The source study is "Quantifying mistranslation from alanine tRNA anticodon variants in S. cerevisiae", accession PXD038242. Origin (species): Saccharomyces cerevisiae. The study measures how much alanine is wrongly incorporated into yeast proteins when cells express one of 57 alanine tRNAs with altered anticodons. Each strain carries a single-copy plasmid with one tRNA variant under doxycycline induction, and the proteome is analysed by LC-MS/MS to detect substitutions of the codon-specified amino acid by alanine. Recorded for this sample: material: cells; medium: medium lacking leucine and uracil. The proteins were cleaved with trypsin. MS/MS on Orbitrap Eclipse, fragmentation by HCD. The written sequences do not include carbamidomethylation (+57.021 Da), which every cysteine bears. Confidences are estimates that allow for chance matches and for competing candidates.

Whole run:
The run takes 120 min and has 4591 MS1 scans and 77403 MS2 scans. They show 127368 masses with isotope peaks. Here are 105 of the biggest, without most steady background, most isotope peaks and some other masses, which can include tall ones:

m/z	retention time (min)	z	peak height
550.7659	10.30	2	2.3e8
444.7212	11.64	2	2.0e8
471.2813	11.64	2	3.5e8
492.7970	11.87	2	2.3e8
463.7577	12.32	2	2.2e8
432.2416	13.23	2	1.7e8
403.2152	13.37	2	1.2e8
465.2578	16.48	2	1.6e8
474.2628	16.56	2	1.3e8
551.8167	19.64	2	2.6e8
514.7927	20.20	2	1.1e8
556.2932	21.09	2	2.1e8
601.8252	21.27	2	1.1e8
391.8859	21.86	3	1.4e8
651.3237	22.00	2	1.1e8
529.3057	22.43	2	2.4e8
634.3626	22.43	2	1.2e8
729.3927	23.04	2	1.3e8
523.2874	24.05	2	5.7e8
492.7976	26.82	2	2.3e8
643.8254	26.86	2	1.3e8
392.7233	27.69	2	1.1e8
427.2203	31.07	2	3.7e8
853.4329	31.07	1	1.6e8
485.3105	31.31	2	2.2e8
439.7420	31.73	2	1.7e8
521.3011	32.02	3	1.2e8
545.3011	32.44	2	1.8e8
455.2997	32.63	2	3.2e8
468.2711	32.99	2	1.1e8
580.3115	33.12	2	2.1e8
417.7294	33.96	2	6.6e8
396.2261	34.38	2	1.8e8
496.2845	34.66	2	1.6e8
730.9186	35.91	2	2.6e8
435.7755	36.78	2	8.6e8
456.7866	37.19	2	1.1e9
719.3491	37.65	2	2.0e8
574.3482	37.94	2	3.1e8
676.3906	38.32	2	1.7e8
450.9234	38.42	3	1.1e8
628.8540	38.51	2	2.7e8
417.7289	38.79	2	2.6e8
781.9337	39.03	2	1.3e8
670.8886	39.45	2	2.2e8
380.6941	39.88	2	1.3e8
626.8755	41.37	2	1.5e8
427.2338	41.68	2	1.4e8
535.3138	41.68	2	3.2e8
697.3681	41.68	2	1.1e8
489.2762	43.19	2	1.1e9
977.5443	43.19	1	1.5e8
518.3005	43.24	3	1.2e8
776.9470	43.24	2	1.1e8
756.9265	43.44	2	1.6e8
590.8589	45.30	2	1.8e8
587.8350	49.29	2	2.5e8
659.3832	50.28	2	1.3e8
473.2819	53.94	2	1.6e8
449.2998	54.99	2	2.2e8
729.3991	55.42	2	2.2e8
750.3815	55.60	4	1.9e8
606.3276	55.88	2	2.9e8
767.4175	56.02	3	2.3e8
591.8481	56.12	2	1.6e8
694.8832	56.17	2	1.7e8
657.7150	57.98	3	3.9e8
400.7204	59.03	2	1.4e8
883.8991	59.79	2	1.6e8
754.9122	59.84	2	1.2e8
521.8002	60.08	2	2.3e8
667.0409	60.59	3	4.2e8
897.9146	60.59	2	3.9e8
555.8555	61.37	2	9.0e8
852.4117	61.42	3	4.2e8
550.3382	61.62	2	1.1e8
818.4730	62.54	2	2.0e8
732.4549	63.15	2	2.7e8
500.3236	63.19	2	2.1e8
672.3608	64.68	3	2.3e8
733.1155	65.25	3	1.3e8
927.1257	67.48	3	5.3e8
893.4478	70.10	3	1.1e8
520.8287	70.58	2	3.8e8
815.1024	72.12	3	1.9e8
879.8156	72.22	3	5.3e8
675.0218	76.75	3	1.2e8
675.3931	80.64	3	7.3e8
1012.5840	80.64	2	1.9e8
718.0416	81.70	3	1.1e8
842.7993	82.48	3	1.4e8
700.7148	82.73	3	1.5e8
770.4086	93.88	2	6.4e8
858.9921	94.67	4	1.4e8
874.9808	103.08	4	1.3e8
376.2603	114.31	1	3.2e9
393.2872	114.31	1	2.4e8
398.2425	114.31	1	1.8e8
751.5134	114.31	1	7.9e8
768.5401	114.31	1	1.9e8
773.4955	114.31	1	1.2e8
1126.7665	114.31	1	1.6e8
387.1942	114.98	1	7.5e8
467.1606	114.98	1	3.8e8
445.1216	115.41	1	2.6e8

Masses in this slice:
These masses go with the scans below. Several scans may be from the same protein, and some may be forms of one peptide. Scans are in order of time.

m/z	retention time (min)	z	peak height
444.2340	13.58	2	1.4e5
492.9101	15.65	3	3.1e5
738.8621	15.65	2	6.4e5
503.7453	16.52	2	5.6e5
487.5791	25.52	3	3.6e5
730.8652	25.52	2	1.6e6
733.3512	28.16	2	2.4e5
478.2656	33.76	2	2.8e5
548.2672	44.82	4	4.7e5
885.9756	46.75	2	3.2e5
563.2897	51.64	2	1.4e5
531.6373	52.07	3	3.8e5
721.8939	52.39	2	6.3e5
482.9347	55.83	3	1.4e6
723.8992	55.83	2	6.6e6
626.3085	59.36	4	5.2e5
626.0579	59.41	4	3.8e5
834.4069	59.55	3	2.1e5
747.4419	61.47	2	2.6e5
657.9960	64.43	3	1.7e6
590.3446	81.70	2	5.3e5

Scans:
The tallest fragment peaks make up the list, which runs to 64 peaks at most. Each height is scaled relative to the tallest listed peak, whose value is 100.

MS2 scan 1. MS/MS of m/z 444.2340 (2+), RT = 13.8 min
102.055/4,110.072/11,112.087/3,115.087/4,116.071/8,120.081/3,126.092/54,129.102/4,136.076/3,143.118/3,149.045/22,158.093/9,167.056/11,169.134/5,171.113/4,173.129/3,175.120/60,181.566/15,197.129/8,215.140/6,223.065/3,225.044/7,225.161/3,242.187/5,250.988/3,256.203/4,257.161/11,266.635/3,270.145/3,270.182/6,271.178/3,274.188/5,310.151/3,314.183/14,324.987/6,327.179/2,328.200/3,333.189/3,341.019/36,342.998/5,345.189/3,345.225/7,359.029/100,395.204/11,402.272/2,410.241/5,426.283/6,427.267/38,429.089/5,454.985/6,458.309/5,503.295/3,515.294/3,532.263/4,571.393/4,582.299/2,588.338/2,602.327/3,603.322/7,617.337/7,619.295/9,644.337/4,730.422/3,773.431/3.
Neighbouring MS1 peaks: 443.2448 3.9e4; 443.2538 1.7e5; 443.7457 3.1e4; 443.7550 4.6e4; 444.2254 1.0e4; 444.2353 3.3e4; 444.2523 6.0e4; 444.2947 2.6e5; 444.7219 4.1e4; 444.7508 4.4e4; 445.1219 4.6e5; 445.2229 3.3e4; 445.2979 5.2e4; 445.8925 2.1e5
Fragment annotation: nothing assigned
Top candidate: none found

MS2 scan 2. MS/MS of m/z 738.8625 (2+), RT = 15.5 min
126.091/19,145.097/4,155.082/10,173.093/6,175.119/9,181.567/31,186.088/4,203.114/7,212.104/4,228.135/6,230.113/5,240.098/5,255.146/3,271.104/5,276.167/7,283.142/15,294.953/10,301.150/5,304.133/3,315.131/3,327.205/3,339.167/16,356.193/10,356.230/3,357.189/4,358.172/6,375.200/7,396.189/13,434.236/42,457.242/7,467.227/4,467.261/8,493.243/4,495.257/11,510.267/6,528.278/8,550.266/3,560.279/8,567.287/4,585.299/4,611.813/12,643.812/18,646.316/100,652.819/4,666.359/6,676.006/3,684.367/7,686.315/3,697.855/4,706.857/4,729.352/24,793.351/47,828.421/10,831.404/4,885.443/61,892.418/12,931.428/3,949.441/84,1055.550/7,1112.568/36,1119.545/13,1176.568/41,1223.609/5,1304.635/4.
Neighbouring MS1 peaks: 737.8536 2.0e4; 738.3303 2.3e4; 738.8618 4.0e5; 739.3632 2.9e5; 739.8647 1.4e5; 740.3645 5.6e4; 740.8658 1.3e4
Fragment annotation: y1 (175.119) | y2 (276.167) | y4 (434.236) | y6 (646.316) | y7 (793.351) | y8 (892.418) | y9 (949.441) | y10 (1119.545) | y10++ (560.279) | y11 (1176.568) | y12 (1304.635) | y12++ (652.819) | b2 (173.093) | b3 (301.150) | b4 (358.172) | b5 (528.278) | b6 (585.299) | b7 (684.367) | b8 (831.404) | y7-CH4SO (729.352) | y8-CH4SO (828.421) | y9-CH4SO (885.443) | y9-H2O (931.428) | y10-CH4SO (1055.550) | y11-CH4SO (1112.568) | y12-H2O++ (643.812) | b2-H2O (155.082) | b3-H2O (283.142) | b5-H2O (510.267) | b6-H2O (567.287) | b7-H2O (666.359) | a2 (145.097) | prec-CH4SO++ (706.857) | QG internal (186.088) | TQ-H2O internal (212.104) | GK[+42.0106] internal (228.135) | TQ internal (230.113) | GVM[+15.9949] internal (304.133) | K[+42.0106]GV internal (327.205) | QGK[+42.0106] internal (356.193) | TQGK[+42.0106] internal (457.242) | Imm-K(ac)-NH3 (126.091)
Top candidate: ATQGK[+42.0106]GVM[+15.9949]PDGTTR
Confidence: very high

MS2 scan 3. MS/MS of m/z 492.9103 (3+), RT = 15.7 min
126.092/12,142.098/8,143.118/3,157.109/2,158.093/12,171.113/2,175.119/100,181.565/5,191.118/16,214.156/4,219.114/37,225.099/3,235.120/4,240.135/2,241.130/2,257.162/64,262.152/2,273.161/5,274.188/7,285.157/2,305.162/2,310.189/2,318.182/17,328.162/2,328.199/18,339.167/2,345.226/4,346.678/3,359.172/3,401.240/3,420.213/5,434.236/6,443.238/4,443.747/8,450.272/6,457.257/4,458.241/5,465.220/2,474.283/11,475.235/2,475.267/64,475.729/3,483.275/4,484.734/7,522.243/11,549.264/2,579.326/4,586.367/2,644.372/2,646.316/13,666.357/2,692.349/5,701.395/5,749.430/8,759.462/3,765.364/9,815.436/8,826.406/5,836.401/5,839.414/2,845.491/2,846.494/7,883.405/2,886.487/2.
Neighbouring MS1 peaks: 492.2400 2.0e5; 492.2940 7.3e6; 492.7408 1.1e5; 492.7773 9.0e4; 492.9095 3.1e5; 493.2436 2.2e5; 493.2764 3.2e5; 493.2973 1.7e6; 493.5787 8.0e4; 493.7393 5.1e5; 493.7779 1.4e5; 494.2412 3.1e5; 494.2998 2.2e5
Same neutral mass as scan 2, in a different charge state and at about the same time. Shared peaks include scan 2's y1, y4 and y6.
Fragment annotation: y1 (175.119) | y4 (434.236) | y5 (549.264) | y6 (646.316) | b10++ (522.243) | y1-H2O (157.109) | y1-NH3 (158.093) | b7-H2O (666.357) | GK[+42.0106]G internal (285.157) | Imm-K(ac)-NH3 (126.092) | Imm-K(ac) (143.118)
Top candidate: ATQGK[+42.0106]GVM[+15.9949]PDGTTR
Confidence: moderate
Other possibilities: [+42.0106]-ATQGKGVM[+15.9949]PDGTTR - very low
The site of the modification is ambiguous.

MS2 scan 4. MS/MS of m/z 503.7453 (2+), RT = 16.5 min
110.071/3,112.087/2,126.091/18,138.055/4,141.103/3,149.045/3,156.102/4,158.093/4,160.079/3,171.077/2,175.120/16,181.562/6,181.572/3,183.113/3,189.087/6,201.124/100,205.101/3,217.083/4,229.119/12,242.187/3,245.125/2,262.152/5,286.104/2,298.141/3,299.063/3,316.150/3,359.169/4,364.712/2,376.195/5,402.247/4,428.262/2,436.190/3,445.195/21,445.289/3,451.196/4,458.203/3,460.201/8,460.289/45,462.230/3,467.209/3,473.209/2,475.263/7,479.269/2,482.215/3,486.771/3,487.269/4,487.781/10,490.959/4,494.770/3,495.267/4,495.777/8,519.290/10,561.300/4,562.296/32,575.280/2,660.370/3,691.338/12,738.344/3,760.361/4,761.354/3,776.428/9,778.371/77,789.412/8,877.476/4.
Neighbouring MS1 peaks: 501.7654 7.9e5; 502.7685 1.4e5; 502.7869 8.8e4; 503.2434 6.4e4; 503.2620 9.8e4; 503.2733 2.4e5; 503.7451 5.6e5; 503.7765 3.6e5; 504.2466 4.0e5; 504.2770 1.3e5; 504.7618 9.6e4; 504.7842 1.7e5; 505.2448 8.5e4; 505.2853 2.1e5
Fragment annotation: y1 (175.120) | y2 (262.152) | y3 (376.195) | y4 (475.263) | y5 (562.296) | y6 (691.338) | y7 (778.371) | b2 (229.119) | b3 (316.150) | b4 (445.195) | y1-NH3 (158.093) | y2-NH3 (245.125) | y3-NH3 (359.169) | y7-H2O (760.361) | b3-H2O (298.141) | a2 (201.124) | SE-CO internal (189.087) | SE internal (217.083) | Imm-R-NH3 (112.087)
Top candidate: DISESVNSR
Confidence: very high

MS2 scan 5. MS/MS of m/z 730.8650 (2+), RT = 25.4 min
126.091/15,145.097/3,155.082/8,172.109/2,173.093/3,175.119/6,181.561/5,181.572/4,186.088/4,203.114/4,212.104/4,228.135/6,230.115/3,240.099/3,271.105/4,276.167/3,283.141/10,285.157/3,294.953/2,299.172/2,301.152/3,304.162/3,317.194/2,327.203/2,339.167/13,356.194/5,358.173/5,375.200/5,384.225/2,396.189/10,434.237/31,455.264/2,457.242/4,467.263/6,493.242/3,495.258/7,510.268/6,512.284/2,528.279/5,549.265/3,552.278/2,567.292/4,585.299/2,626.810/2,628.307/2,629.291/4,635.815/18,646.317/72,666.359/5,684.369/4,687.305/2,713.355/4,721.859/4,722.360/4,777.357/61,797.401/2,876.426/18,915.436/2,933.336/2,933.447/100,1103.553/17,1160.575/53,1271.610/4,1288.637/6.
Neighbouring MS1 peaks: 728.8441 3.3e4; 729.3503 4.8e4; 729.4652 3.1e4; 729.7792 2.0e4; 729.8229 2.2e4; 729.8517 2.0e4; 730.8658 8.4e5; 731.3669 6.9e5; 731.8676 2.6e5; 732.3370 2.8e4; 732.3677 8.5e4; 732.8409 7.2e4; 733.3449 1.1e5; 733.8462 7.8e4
Compared with scan 2, the neutral mass is about 15.99 Da lighter. The peaks in common include scan 2's b4, b5, b6, b7, y1, y2, y4 and y6. Moved by the same mass, divided by the ion's charge: scan 2's y7 to 777.357, y8 to 876.426, y9 to 933.447, y10 to 1103.553, y10++ to 552.278.
Fragment annotation: y1 (175.119) | y2 (276.167) | y4 (434.237) | y5 (549.265) | y6 (646.317) | y7 (777.357) | y8 (876.426) | y9 (933.447) | y10 (1103.553) | y10++ (552.278) | y11 (1160.575) | y12 (1288.637) | b2 (173.093) | b3 (301.152) | b4 (358.173) | b5 (528.279) | b6 (585.299) | b7 (684.369) | y6-H2O (628.307) | y6-NH3 (629.291) | y9-H2O (915.436) | y12-NH3 (1271.610) | y12-H2O++ (635.815) | b2-H2O (155.082) | b3-H2O (283.141) | b5-H2O (510.268) | b6-H2O (567.292) | b7-H2O (666.359) | b8-H2O (797.401) | a2 (145.097) | prec-H2O++ (721.859) | QG internal (186.088) | TQ-H2O internal (212.104) | GK[+42.0106] internal (228.135) | TQ internal (230.115) | GK[+42.0106]G internal (285.157) | K[+42.0106]GV internal (327.203) | QGK[+42.0106] internal (356.194) | GK[+42.0106]GV internal (384.225) | TQGK[+42.0106] internal (457.242) | Imm-K(ac)-NH3 (126.091) | prec-H2O++ isotope (722.360)
Top candidate: ATQGK[+42.0106]GVMPDGTTR
Confidence: very high

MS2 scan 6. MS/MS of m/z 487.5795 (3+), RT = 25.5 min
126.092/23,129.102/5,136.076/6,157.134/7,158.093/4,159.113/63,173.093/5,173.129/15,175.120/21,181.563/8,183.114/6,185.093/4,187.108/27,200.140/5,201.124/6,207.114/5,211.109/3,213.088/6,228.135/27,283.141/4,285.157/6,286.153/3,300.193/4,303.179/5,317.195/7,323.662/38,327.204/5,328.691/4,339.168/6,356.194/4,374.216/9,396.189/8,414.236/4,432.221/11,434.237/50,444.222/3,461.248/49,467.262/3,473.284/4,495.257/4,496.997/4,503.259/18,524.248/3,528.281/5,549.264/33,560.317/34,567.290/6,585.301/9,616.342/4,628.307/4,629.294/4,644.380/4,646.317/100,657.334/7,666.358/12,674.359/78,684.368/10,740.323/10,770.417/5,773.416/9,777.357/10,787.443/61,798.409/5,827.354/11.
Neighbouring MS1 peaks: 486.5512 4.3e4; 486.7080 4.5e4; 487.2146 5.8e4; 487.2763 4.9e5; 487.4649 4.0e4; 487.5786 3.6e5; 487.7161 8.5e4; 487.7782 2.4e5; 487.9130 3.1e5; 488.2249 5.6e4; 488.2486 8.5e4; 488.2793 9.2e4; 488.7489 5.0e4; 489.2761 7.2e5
Same neutral mass as scan 5, at another charge and at about the same time. Shared peaks include scan 5's b5, b6, b7, y1, y4, y5, y6 and y7.
Fragment annotation: y1 (175.120) | y4 (434.237) | y5 (549.264) | y6 (646.317) | y6++ (323.662) | y7 (777.357) | b2 (173.093) | b5 (528.281) | b6 (585.301) | b7 (684.368) | y1-NH3 (158.093) | y6-H2O (628.307) | y6-NH3 (629.294) | b3-H2O (283.141) | b6-H2O (567.290) | b7-H2O (666.358) | GK[+42.0106]G internal (285.157) | K[+42.0106]GV internal (327.204) | QGK[+42.0106] internal (356.194) | Imm-K(ac)-NH3 (126.092)
Top candidate: ATQGK[+42.0106]GVMPDGTTR
Confidence: very high

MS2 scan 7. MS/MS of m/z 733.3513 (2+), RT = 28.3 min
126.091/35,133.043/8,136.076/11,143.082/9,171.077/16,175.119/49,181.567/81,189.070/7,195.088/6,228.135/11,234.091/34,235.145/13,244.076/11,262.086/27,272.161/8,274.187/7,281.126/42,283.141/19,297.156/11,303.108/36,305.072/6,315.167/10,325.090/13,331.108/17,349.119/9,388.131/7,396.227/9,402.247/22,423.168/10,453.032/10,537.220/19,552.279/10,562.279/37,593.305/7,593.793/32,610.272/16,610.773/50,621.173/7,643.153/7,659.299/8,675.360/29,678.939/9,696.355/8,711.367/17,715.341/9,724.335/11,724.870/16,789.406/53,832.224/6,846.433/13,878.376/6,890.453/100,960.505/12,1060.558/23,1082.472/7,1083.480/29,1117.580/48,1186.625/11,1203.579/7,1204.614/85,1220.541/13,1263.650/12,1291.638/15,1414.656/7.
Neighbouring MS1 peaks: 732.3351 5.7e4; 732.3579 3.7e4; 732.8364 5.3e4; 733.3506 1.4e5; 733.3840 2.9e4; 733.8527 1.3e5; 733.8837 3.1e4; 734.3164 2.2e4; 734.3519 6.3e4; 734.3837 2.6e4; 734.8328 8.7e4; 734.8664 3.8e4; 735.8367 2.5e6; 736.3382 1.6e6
Fragment annotation: y1 (175.119) | y2 (274.187) | y4 (402.247) | y5 (562.279) | y6 (675.360) | y7 (789.406) | y8 (890.453) | y9 (1060.558) | y10 (1117.580) | y11 (1204.614) | b2 (262.086) | b3 (349.119) | b2-H2O (244.076) | b3-H2O (331.108) | b4-H2O (388.131) | a1 (133.043) | a2 (234.091) | GK[+42.0106] internal (228.135) | K[+42.0106]T internal (272.161) | SGK[+42.0106]-H2O internal (297.156) | SGK[+42.0106] internal (315.167) | Imm-K(ac)-NH3 (126.091)
Top candidate: CTSGK[+42.0106]TNLCGAVR
Confidence: very high

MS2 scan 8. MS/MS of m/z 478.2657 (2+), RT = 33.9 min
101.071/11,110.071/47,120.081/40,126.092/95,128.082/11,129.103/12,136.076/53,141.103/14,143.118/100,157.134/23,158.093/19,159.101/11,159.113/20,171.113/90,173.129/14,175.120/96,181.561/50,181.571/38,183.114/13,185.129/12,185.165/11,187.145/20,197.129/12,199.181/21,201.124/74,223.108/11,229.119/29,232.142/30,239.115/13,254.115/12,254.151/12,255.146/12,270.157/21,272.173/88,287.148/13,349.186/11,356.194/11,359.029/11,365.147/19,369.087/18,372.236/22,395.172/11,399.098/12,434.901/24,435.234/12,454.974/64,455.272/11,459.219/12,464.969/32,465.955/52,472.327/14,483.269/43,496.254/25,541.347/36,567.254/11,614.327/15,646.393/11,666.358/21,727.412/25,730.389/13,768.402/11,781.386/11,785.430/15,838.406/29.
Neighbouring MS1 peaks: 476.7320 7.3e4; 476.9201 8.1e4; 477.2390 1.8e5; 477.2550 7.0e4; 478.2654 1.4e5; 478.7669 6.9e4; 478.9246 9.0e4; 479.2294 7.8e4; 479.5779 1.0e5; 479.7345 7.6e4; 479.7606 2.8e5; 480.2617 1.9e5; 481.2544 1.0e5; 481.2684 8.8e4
Fragment annotation: y1 (175.120) | y2 (272.173) | y5 (614.327) | y6 (727.412) | b2 (229.119) | y1-NH3 (158.093) | y2-NH3 (255.146) | a2 (201.124) | Imm-Q (101.071)
Top candidate: DILVQDPR
Confidence: low

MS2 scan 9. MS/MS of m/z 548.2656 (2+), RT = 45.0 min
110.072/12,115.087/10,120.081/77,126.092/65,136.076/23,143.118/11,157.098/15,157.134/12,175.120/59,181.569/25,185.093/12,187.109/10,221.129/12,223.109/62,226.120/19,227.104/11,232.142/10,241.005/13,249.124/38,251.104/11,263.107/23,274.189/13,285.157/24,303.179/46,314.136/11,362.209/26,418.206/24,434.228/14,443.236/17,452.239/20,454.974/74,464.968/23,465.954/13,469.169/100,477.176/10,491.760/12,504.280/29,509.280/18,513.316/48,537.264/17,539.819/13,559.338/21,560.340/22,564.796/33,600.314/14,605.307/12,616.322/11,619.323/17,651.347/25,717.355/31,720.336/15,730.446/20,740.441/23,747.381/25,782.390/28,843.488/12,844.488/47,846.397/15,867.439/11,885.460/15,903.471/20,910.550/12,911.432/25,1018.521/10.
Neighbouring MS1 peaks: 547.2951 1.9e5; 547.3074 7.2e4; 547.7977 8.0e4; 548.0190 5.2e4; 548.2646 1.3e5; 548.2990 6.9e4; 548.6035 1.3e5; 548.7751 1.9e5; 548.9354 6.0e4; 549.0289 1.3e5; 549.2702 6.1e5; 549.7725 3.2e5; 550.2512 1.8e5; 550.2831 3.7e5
Fragment annotation: y1 (175.120) | y5 (651.347) | y6 (782.390) | y7 (911.432) | b2 (185.093) | b3 (314.136) | a2 (157.098) | Imm-F (120.081)
Top candidate: SPEMIDTFR
Confidence: low

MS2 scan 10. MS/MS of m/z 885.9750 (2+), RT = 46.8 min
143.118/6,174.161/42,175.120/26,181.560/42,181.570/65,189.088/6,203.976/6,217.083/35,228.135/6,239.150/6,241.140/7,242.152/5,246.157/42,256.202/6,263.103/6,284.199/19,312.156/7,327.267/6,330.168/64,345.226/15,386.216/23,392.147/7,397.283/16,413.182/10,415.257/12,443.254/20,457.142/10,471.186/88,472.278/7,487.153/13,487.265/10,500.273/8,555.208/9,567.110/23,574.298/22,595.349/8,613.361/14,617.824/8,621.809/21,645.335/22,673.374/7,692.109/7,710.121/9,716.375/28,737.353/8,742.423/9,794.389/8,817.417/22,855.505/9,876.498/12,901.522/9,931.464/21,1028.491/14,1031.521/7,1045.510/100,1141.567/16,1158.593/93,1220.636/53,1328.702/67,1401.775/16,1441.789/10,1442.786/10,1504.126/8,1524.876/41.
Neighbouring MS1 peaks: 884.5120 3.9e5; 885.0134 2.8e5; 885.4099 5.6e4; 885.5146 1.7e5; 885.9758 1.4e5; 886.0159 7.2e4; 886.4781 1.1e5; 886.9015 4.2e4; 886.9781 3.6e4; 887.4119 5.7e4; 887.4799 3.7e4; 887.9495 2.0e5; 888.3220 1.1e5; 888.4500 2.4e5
Fragment annotation: y1 (175.120) | y4 (386.216) | y5 (487.265) | y6 (574.298) | y7 (645.335) | y8 (716.375) | y9 (817.417) | y10 (931.464) | y11 (1045.510) | y12 (1158.593) | y13 (1328.702) | y14 (1441.789) | b2 (217.083) | b3 (330.168) | b4 (443.254) | b5 (613.361) | y11-NH3 (1028.491) | y12-NH3 (1141.567) | b3-H2O (312.156) | b5-H2O (595.349) | a2 (189.088) | a4 (415.257) | LN internal (228.135) | IK[+42.0106]-CO internal (256.202) | IK[+42.0106] internal (284.199) | LIK[+42.0106] internal (397.283) | Imm-K(ac) (143.118) | y14 isotope (1442.786)
Top candidate: SELIK[+42.0106]LNNTAASTGPGR
Confidence: very high

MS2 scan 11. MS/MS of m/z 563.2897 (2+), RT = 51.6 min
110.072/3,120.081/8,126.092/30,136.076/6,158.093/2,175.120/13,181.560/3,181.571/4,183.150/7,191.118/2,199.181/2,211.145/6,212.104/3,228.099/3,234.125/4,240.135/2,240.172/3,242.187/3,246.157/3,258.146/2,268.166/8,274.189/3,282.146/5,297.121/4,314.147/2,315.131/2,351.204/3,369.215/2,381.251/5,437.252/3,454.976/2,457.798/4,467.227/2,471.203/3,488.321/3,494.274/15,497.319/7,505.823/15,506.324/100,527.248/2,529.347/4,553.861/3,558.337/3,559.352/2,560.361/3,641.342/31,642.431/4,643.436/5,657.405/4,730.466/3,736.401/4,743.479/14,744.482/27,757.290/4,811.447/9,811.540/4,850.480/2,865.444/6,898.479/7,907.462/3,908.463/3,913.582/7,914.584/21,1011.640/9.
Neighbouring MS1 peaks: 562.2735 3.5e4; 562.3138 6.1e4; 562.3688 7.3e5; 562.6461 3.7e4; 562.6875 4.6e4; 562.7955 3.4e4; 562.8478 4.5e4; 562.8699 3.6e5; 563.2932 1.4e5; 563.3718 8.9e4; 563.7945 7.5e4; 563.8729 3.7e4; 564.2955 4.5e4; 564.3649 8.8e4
Fragment annotation: y1 (175.120) | y2 (274.189) | y3 (437.252) | y4 (494.274) | y5 (641.342) | y6 (811.447) | y7 (898.479) | b2 (228.099) | b3 (315.131) | y1-NH3 (158.093) | b3-H2O (297.121) | b4-H2O (467.227) | Imm-F (120.081) | Imm-K(ac)-NH3 (126.092) | Imm-Y (136.076)
Top candidate: [+42.0106]-ANSK[+42.0106]FGYVR
Confidence: very high

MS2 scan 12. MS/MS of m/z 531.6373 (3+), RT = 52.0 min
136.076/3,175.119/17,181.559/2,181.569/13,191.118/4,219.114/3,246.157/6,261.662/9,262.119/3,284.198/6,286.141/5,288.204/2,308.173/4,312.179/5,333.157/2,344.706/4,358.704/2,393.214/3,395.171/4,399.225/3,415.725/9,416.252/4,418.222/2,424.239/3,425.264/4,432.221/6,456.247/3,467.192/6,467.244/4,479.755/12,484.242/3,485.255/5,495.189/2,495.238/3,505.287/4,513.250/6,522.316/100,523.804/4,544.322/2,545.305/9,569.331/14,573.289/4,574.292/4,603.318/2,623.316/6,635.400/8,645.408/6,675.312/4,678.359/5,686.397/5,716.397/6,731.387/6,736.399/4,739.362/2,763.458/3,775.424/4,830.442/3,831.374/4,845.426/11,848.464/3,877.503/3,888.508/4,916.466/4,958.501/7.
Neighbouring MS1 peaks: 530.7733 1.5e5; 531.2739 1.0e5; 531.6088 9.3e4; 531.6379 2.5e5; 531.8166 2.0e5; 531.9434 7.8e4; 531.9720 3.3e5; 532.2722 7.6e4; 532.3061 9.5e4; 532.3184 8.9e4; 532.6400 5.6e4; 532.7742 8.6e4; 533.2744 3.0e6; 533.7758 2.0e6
Fragment annotation: y1 (175.119) | y2 (312.179) | y3 (425.264) | y4 (522.316) | y4++ (261.662) | y5 (635.400) | y6 (763.458) | y7 (877.503) | b2 (284.198) | b3 (399.225) | b4 (569.331) | b5 (716.397) | b5++ (358.704) | b6 (830.442) | b6++ (415.725) | b7 (958.501) | b7++ (479.755) | y4-NH3 (505.287) | FN internal (262.119) | DK[+42.0106] internal (286.141)
Top candidate: [+42.0106]-IKDK[+42.0106]FNQIPLHR
Confidence: low

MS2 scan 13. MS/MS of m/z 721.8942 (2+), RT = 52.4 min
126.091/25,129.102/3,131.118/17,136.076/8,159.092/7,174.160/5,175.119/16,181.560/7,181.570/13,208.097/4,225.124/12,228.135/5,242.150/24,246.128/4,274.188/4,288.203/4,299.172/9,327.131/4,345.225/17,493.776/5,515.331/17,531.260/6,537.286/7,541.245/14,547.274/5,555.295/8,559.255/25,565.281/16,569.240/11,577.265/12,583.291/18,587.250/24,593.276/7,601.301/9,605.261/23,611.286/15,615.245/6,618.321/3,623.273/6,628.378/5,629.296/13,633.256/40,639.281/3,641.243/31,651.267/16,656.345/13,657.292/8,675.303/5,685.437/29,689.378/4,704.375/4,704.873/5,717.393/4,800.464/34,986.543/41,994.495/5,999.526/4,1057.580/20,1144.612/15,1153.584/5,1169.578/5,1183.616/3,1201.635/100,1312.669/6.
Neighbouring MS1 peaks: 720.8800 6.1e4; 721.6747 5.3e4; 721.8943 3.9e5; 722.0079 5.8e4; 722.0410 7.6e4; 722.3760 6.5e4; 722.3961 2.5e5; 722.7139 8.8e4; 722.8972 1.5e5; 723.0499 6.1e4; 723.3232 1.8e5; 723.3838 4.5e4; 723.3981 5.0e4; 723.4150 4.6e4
Fragment annotation: y1 (175.119) | y2 (274.188) | y3 (345.225) | y5 (515.331) | y6 (685.437) | y7 (800.464) | y8 (986.543) | y8++ (493.776) | y9 (1057.580) | y10 (1144.612) | y11 (1201.635) | b2 (242.150) | b3 (299.172) | y11-H2O (1183.616) | y12-NH3 (1312.669) | y12-H2O++ (656.345) | b2-NH3 (225.124) | K[+42.0106]G internal (228.135) | Imm-K(ac)-NH3 (126.091) | Imm-W (159.092)
Top candidate: LQGSAWDK[+42.0106]GIAVR
Confidence: very high

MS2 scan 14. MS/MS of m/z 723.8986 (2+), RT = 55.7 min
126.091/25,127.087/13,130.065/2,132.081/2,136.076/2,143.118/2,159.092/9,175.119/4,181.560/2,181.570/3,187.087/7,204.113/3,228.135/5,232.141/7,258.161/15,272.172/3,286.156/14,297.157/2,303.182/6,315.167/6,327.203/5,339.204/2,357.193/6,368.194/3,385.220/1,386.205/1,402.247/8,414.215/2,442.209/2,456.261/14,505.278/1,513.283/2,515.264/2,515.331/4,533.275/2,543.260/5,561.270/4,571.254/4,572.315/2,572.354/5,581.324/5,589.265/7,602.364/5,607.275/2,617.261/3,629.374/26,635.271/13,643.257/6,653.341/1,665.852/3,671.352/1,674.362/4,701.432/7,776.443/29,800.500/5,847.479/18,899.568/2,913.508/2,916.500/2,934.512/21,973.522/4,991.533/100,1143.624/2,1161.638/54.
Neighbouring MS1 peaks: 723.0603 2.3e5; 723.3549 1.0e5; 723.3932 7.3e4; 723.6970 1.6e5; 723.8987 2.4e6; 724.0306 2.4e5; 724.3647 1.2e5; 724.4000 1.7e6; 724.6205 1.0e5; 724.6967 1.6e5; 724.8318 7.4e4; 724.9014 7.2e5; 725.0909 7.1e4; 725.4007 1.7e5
Fragment annotation: y1 (175.119) | y2 (232.141) | y3 (402.247) | y4 (515.331) | y5 (572.354) | y6 (629.374) | y7 (776.443) | y8 (847.479) | y9 (934.512) | y10 (991.533) | y11 (1161.638) | y11++ (581.324) | y12++ (674.362) | b2 (286.156) | b3 (456.261) | b4 (513.283) | b6 (671.352) | y3-NH3 (385.220) | y9-H2O (916.500) | y10-H2O (973.522) | y11-H2O (1143.624) | y11-H2O++ (572.315) | y12-NH3++ (665.852) | b6-H2O (653.341) | a2 (258.161) | K[+42.0106]G internal (228.135) | K[+42.0106]GS-H2O internal (297.157) | K[+42.0106]GS internal (315.167) | WK[+42.0106] internal (357.193) | K[+42.0106]GSA internal (386.205) | WK[+42.0106]G internal (414.215) | Imm-K(ac)-NH3 (126.091) | Imm-K(ac) (143.118) | Imm-W (159.092)
Top candidate: VWK[+42.0106]GSAFGGIK[+42.0106]GR
Confidence: high

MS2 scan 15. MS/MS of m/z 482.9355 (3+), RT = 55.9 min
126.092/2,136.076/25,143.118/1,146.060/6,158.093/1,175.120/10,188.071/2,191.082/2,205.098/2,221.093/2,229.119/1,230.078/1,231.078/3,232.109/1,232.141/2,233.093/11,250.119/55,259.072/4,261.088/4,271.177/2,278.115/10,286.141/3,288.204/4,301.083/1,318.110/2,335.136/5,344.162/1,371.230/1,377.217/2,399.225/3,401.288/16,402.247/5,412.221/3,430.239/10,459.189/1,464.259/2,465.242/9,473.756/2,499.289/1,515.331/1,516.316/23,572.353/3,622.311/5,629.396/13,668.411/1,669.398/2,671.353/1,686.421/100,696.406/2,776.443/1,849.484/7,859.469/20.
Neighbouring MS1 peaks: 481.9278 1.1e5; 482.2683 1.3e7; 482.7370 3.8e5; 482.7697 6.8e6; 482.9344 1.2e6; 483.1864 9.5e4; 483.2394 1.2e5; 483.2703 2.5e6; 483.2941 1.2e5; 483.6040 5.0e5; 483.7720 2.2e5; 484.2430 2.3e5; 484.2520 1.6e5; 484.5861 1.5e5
Fragment annotation: y1 (175.120) | y2 (232.141) | y3 (402.247) | y4 (515.331) | y5 (572.353) | y7 (776.443) | b6 (671.353) | y1-NH3 (158.093) | Imm-K(ac)-NH3 (126.092) | Imm-K(ac) (143.118)
Top candidate: VWK[+42.0106]GSAFGGIK[+42.0106]GR
Confidence: very low

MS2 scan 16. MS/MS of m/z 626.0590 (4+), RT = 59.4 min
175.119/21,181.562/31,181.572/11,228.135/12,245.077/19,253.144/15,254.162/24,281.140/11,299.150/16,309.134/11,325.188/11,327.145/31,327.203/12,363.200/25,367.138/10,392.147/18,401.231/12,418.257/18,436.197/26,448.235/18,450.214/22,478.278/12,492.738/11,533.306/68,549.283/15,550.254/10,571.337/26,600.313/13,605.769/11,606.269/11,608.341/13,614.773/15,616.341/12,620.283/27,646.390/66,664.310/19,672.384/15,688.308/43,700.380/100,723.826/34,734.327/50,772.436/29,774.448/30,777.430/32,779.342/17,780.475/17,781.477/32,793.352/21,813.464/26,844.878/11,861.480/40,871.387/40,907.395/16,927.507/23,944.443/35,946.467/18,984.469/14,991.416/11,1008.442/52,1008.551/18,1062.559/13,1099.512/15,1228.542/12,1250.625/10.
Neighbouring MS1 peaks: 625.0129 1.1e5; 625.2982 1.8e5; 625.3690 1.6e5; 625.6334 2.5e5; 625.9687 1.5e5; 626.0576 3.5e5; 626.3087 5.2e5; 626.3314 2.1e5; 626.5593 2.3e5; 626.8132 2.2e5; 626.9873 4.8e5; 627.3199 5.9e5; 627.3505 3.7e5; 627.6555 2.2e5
Fragment annotation: y1 (175.119) | y3 (448.235) | y5 (620.283) | y6 (734.327) | y7 (871.387) | y7++ (436.197) | y8 (984.469) | y8++ (492.738) | y9++ (550.254) | y10 (1228.542) | y10++ (614.773) | y11++ (688.308) | y12++ (723.826) | y14++ (844.878) | b2 (254.162) | b3 (401.231) | b4 (571.337) | b5 (700.380) | b6 (813.464) | b7 (927.507) | y10-H2O++ (605.769) | y13-NH3++ (779.342) | a5 (672.384) | IN internal (228.135) | ED internal (245.077) | HNG internal (309.134) | FED internal (392.147) | y10-H2O++ isotope (606.269)
Top candidate: RPFK[+42.0106]EINQAFEDLHNGDCLR
Confidence: very high

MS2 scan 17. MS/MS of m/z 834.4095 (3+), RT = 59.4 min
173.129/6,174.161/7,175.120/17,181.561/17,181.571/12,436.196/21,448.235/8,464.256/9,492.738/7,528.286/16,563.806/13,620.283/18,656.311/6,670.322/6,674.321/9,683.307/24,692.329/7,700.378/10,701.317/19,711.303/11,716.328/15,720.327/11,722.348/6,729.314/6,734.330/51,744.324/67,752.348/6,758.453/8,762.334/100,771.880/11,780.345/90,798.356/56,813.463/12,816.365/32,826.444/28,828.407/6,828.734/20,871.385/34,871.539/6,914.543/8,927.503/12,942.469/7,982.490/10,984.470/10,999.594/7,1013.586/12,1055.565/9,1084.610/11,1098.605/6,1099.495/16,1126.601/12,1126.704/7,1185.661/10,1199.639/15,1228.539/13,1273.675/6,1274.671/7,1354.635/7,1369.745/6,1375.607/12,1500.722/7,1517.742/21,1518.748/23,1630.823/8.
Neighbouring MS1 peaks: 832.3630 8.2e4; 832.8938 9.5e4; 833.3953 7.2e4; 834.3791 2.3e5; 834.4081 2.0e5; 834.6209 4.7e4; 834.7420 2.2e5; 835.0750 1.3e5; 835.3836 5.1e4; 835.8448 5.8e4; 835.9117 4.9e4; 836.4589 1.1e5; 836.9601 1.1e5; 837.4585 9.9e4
The same neutral mass as scan 16, in a different charge state and at about the same time. Recurring here: scan 16's y3, y5, y6, y7, y7++, y8, y8++ and y10.
Fragment annotation: y1 (175.120) | y3 (448.235) | y5 (620.283) | y6 (734.330) | y7 (871.385) | y7++ (436.196) | y8 (984.470) | y8++ (492.738) | y9 (1099.495) | y10 (1228.539) | y11 (1375.607) | b5 (700.378) | b6 (813.463) | b7 (927.503) | b7++ (464.256) | b8 (1055.565) | b8++ (528.286) | b9 (1126.601) | b9++ (563.806) | b10 (1273.675) | b12 (1517.742) | b13 (1630.823) | b12-NH3 (1500.722) | a9 (1098.605) | prec-H2O+++ (828.407) | prec-NH3+++ (828.734) | b10 isotope (1274.671) | b12 isotope (1518.748)
Top candidate: RPFK[+42.0106]EINQAFEDLHNGDCLR
Confidence: high

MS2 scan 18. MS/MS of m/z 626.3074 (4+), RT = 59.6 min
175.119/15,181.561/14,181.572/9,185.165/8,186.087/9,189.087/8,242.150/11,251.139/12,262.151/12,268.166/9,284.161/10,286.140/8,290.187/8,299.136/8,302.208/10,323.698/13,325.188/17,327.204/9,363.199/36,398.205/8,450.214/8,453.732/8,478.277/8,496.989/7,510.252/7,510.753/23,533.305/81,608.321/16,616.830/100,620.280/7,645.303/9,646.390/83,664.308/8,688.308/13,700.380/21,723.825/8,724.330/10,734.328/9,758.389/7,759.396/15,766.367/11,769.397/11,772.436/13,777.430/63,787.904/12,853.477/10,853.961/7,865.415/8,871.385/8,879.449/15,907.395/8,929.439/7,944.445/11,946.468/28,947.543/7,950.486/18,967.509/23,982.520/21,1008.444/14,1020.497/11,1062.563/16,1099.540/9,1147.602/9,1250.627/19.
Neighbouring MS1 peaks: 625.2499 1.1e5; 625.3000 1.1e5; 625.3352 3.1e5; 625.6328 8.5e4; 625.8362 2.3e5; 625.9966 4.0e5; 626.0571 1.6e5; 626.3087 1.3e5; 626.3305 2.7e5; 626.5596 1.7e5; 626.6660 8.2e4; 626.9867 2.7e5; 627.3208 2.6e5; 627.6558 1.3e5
Fragment annotation: y1 (175.119) | y5 (620.280) | y6 (734.328) | y7 (871.385) | y11++ (688.308) | y12++ (723.825) | b5 (700.380) | y12++ isotope (724.330)
Top candidate: RPFK[+42.0106]EINQAFEDLHNGDCLR as its M+1 isotope
Confidence: moderate

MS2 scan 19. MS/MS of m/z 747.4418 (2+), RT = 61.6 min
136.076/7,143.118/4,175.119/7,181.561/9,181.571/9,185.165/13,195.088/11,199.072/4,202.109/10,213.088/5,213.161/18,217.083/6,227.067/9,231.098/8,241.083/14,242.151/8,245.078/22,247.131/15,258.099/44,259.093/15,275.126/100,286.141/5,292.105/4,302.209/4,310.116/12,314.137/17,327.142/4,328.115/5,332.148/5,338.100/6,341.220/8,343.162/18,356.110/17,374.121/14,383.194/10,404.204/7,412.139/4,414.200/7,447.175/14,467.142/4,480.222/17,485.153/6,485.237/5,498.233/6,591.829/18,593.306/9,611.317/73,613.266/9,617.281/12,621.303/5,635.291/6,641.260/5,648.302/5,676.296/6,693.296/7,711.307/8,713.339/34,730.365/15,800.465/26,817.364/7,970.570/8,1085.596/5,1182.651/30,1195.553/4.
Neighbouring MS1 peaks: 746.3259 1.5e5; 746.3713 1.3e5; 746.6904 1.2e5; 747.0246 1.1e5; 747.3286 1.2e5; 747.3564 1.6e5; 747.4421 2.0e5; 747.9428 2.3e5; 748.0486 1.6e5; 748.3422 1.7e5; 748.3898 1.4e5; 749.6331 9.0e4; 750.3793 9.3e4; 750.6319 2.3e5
Fragment annotation: y1 (175.119) | y7 (800.465) | y8 (970.570) | y9 (1085.596) | y10 (1182.651) | y10++ (591.829) | b2 (213.161) | a2 (185.165) | Imm-K(ac) (143.118)
Top candidate: VIVPDK[+42.0106]PSLNTLR
Confidence: very high

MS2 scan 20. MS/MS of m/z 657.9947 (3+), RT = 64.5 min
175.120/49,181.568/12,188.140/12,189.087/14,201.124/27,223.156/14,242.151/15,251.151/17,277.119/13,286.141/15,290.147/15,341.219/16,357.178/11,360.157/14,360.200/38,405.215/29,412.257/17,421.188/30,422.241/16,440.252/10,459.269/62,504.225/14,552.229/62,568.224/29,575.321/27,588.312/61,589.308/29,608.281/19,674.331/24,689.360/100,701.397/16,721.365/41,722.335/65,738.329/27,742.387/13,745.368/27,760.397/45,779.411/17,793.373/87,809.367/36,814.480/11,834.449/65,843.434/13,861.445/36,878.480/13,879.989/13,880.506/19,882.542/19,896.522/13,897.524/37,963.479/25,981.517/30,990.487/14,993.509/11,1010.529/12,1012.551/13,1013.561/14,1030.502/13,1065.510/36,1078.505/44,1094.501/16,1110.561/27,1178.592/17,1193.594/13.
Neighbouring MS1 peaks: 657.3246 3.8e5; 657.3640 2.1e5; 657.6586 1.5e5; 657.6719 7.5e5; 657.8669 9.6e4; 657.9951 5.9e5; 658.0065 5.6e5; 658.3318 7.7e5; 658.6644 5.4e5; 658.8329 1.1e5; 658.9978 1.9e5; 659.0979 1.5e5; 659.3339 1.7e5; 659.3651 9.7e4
Fragment annotation: nothing assigned
Top candidate: unassigned
Part of the spectrum fits: DLQNHLLFETATEVANR [z=3] - y1 (175.120) | b3 (357.178) | y3 (360.200) | y4 (459.269) | y5 (588.312) | b5 (608.281) | y6 (689.360) | b6 (721.365) | y7 (760.397) | b7 (834.449) | y8 (861.445) | b8 (981.517) | y9 (990.487) | b9 (1110.561)

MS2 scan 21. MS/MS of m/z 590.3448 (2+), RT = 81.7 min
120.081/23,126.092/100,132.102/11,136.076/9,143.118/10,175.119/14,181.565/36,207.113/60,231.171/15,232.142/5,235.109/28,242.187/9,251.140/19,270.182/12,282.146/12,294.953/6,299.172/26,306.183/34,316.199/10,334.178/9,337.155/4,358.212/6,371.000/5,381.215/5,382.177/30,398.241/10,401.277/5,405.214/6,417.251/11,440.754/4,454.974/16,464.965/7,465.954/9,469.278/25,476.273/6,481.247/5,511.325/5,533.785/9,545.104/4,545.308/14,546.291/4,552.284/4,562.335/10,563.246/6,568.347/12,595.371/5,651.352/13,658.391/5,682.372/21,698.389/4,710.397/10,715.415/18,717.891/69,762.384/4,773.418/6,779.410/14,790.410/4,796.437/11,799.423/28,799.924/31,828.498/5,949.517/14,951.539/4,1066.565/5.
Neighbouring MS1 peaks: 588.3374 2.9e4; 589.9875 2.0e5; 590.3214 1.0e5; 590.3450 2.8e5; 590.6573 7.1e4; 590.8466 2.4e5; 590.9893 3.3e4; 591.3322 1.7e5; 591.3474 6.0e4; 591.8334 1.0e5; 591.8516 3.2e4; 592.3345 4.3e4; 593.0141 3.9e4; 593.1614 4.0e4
Fragment annotation: y1 (132.102) | y2 (231.171) | y3 (401.277) | b2 (235.109) | b3 (382.177) | b4 (481.247) | b5 (651.352) | b6 (779.410) | b7 (949.517) | y4-H2O (511.325) | b6-NH3 (762.384) | a2 (207.113) | VK[+42.0106]Q internal (398.241) | FVK[+42.0106] internal (417.251) | K[+42.0106]QK[+42.0106] internal (469.278) | FVK[+42.0106]Q internal (545.308) | VK[+42.0106]QK[+42.0106] internal (568.347) | Imm-F (120.081) | Imm-K(ac)-NH3 (126.092) | Imm-K(ac) (143.118)
Top candidate: SFFVK[+42.0106]QK[+42.0106]VL
Confidence: high

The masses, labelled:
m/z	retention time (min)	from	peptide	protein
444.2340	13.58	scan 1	unknown	-
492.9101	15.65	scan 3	ATQGK[+42.0106]GVM[+15.9949]PDGTTR (site uncertain)	SFA1
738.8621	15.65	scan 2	ATQGK[+42.0106]GVM[+15.9949]PDGTTR	SFA1
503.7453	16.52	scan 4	DISESVNSR	ERP6
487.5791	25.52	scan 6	ATQGK[+42.0106]GVMPDGTTR	SFA1
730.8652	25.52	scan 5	ATQGK[+42.0106]GVMPDGTTR	SFA1
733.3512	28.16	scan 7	CTSGK[+42.0106]TNLCGAVR	SFA1
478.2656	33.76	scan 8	DILVQDPR (uncertain)	ARK1, if the peptide is right
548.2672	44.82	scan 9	SPEMIDTFR (only a guess)	ARK1, if the peptide is right
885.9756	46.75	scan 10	SELIK[+42.0106]LNNTAASTGPGR	YKE2
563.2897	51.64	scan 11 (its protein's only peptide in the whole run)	[+42.0106]-ANSK[+42.0106]FGYVR	THG1 (rests on one peptide)
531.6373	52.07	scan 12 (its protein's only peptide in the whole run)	[+42.0106]-IKDK[+42.0106]FNQIPLHR (only a guess)	NAS6, if the peptide is right (rests on one peptide)
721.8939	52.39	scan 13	LQGSAWDK[+42.0106]GIAVR	CNE1
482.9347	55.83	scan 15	VWK[+42.0106]GSAFGGIK[+42.0106]GR (only a guess)	SFA1, if the peptide is right
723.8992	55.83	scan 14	VWK[+42.0106]GSAFGGIK[+42.0106]GR	SFA1
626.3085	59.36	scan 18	RPFK[+42.0106]EINQAFEDLHNGDCLR as its M+1 isotope (uncertain)	SFA1, if the peptide is right
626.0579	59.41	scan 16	RPFK[+42.0106]EINQAFEDLHNGDCLR	SFA1
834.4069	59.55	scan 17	RPFK[+42.0106]EINQAFEDLHNGDCLR	SFA1
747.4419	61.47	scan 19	VIVPDK[+42.0106]PSLNTLR	ARK1
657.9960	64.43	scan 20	unknown	-
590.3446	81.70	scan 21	SFFVK[+42.0106]QK[+42.0106]VL	ERP6

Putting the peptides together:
- Scans 2, 3, 5, 6, 7, 14, 16 and 17: 4 peptides of S-(hydroxymethyl)glutathione dehydrogenase (SFA1, P32771). These scans cover residues 107-133, 321-333 and 358-377 of its 386 residues. Scans 15 and 18 may belong here too.
- Scans 4 and 21: 2 peptides of Protein ERP6 (ERP6, P53198). These scans cover residues 175-183 and 208-216 of its 216 residues.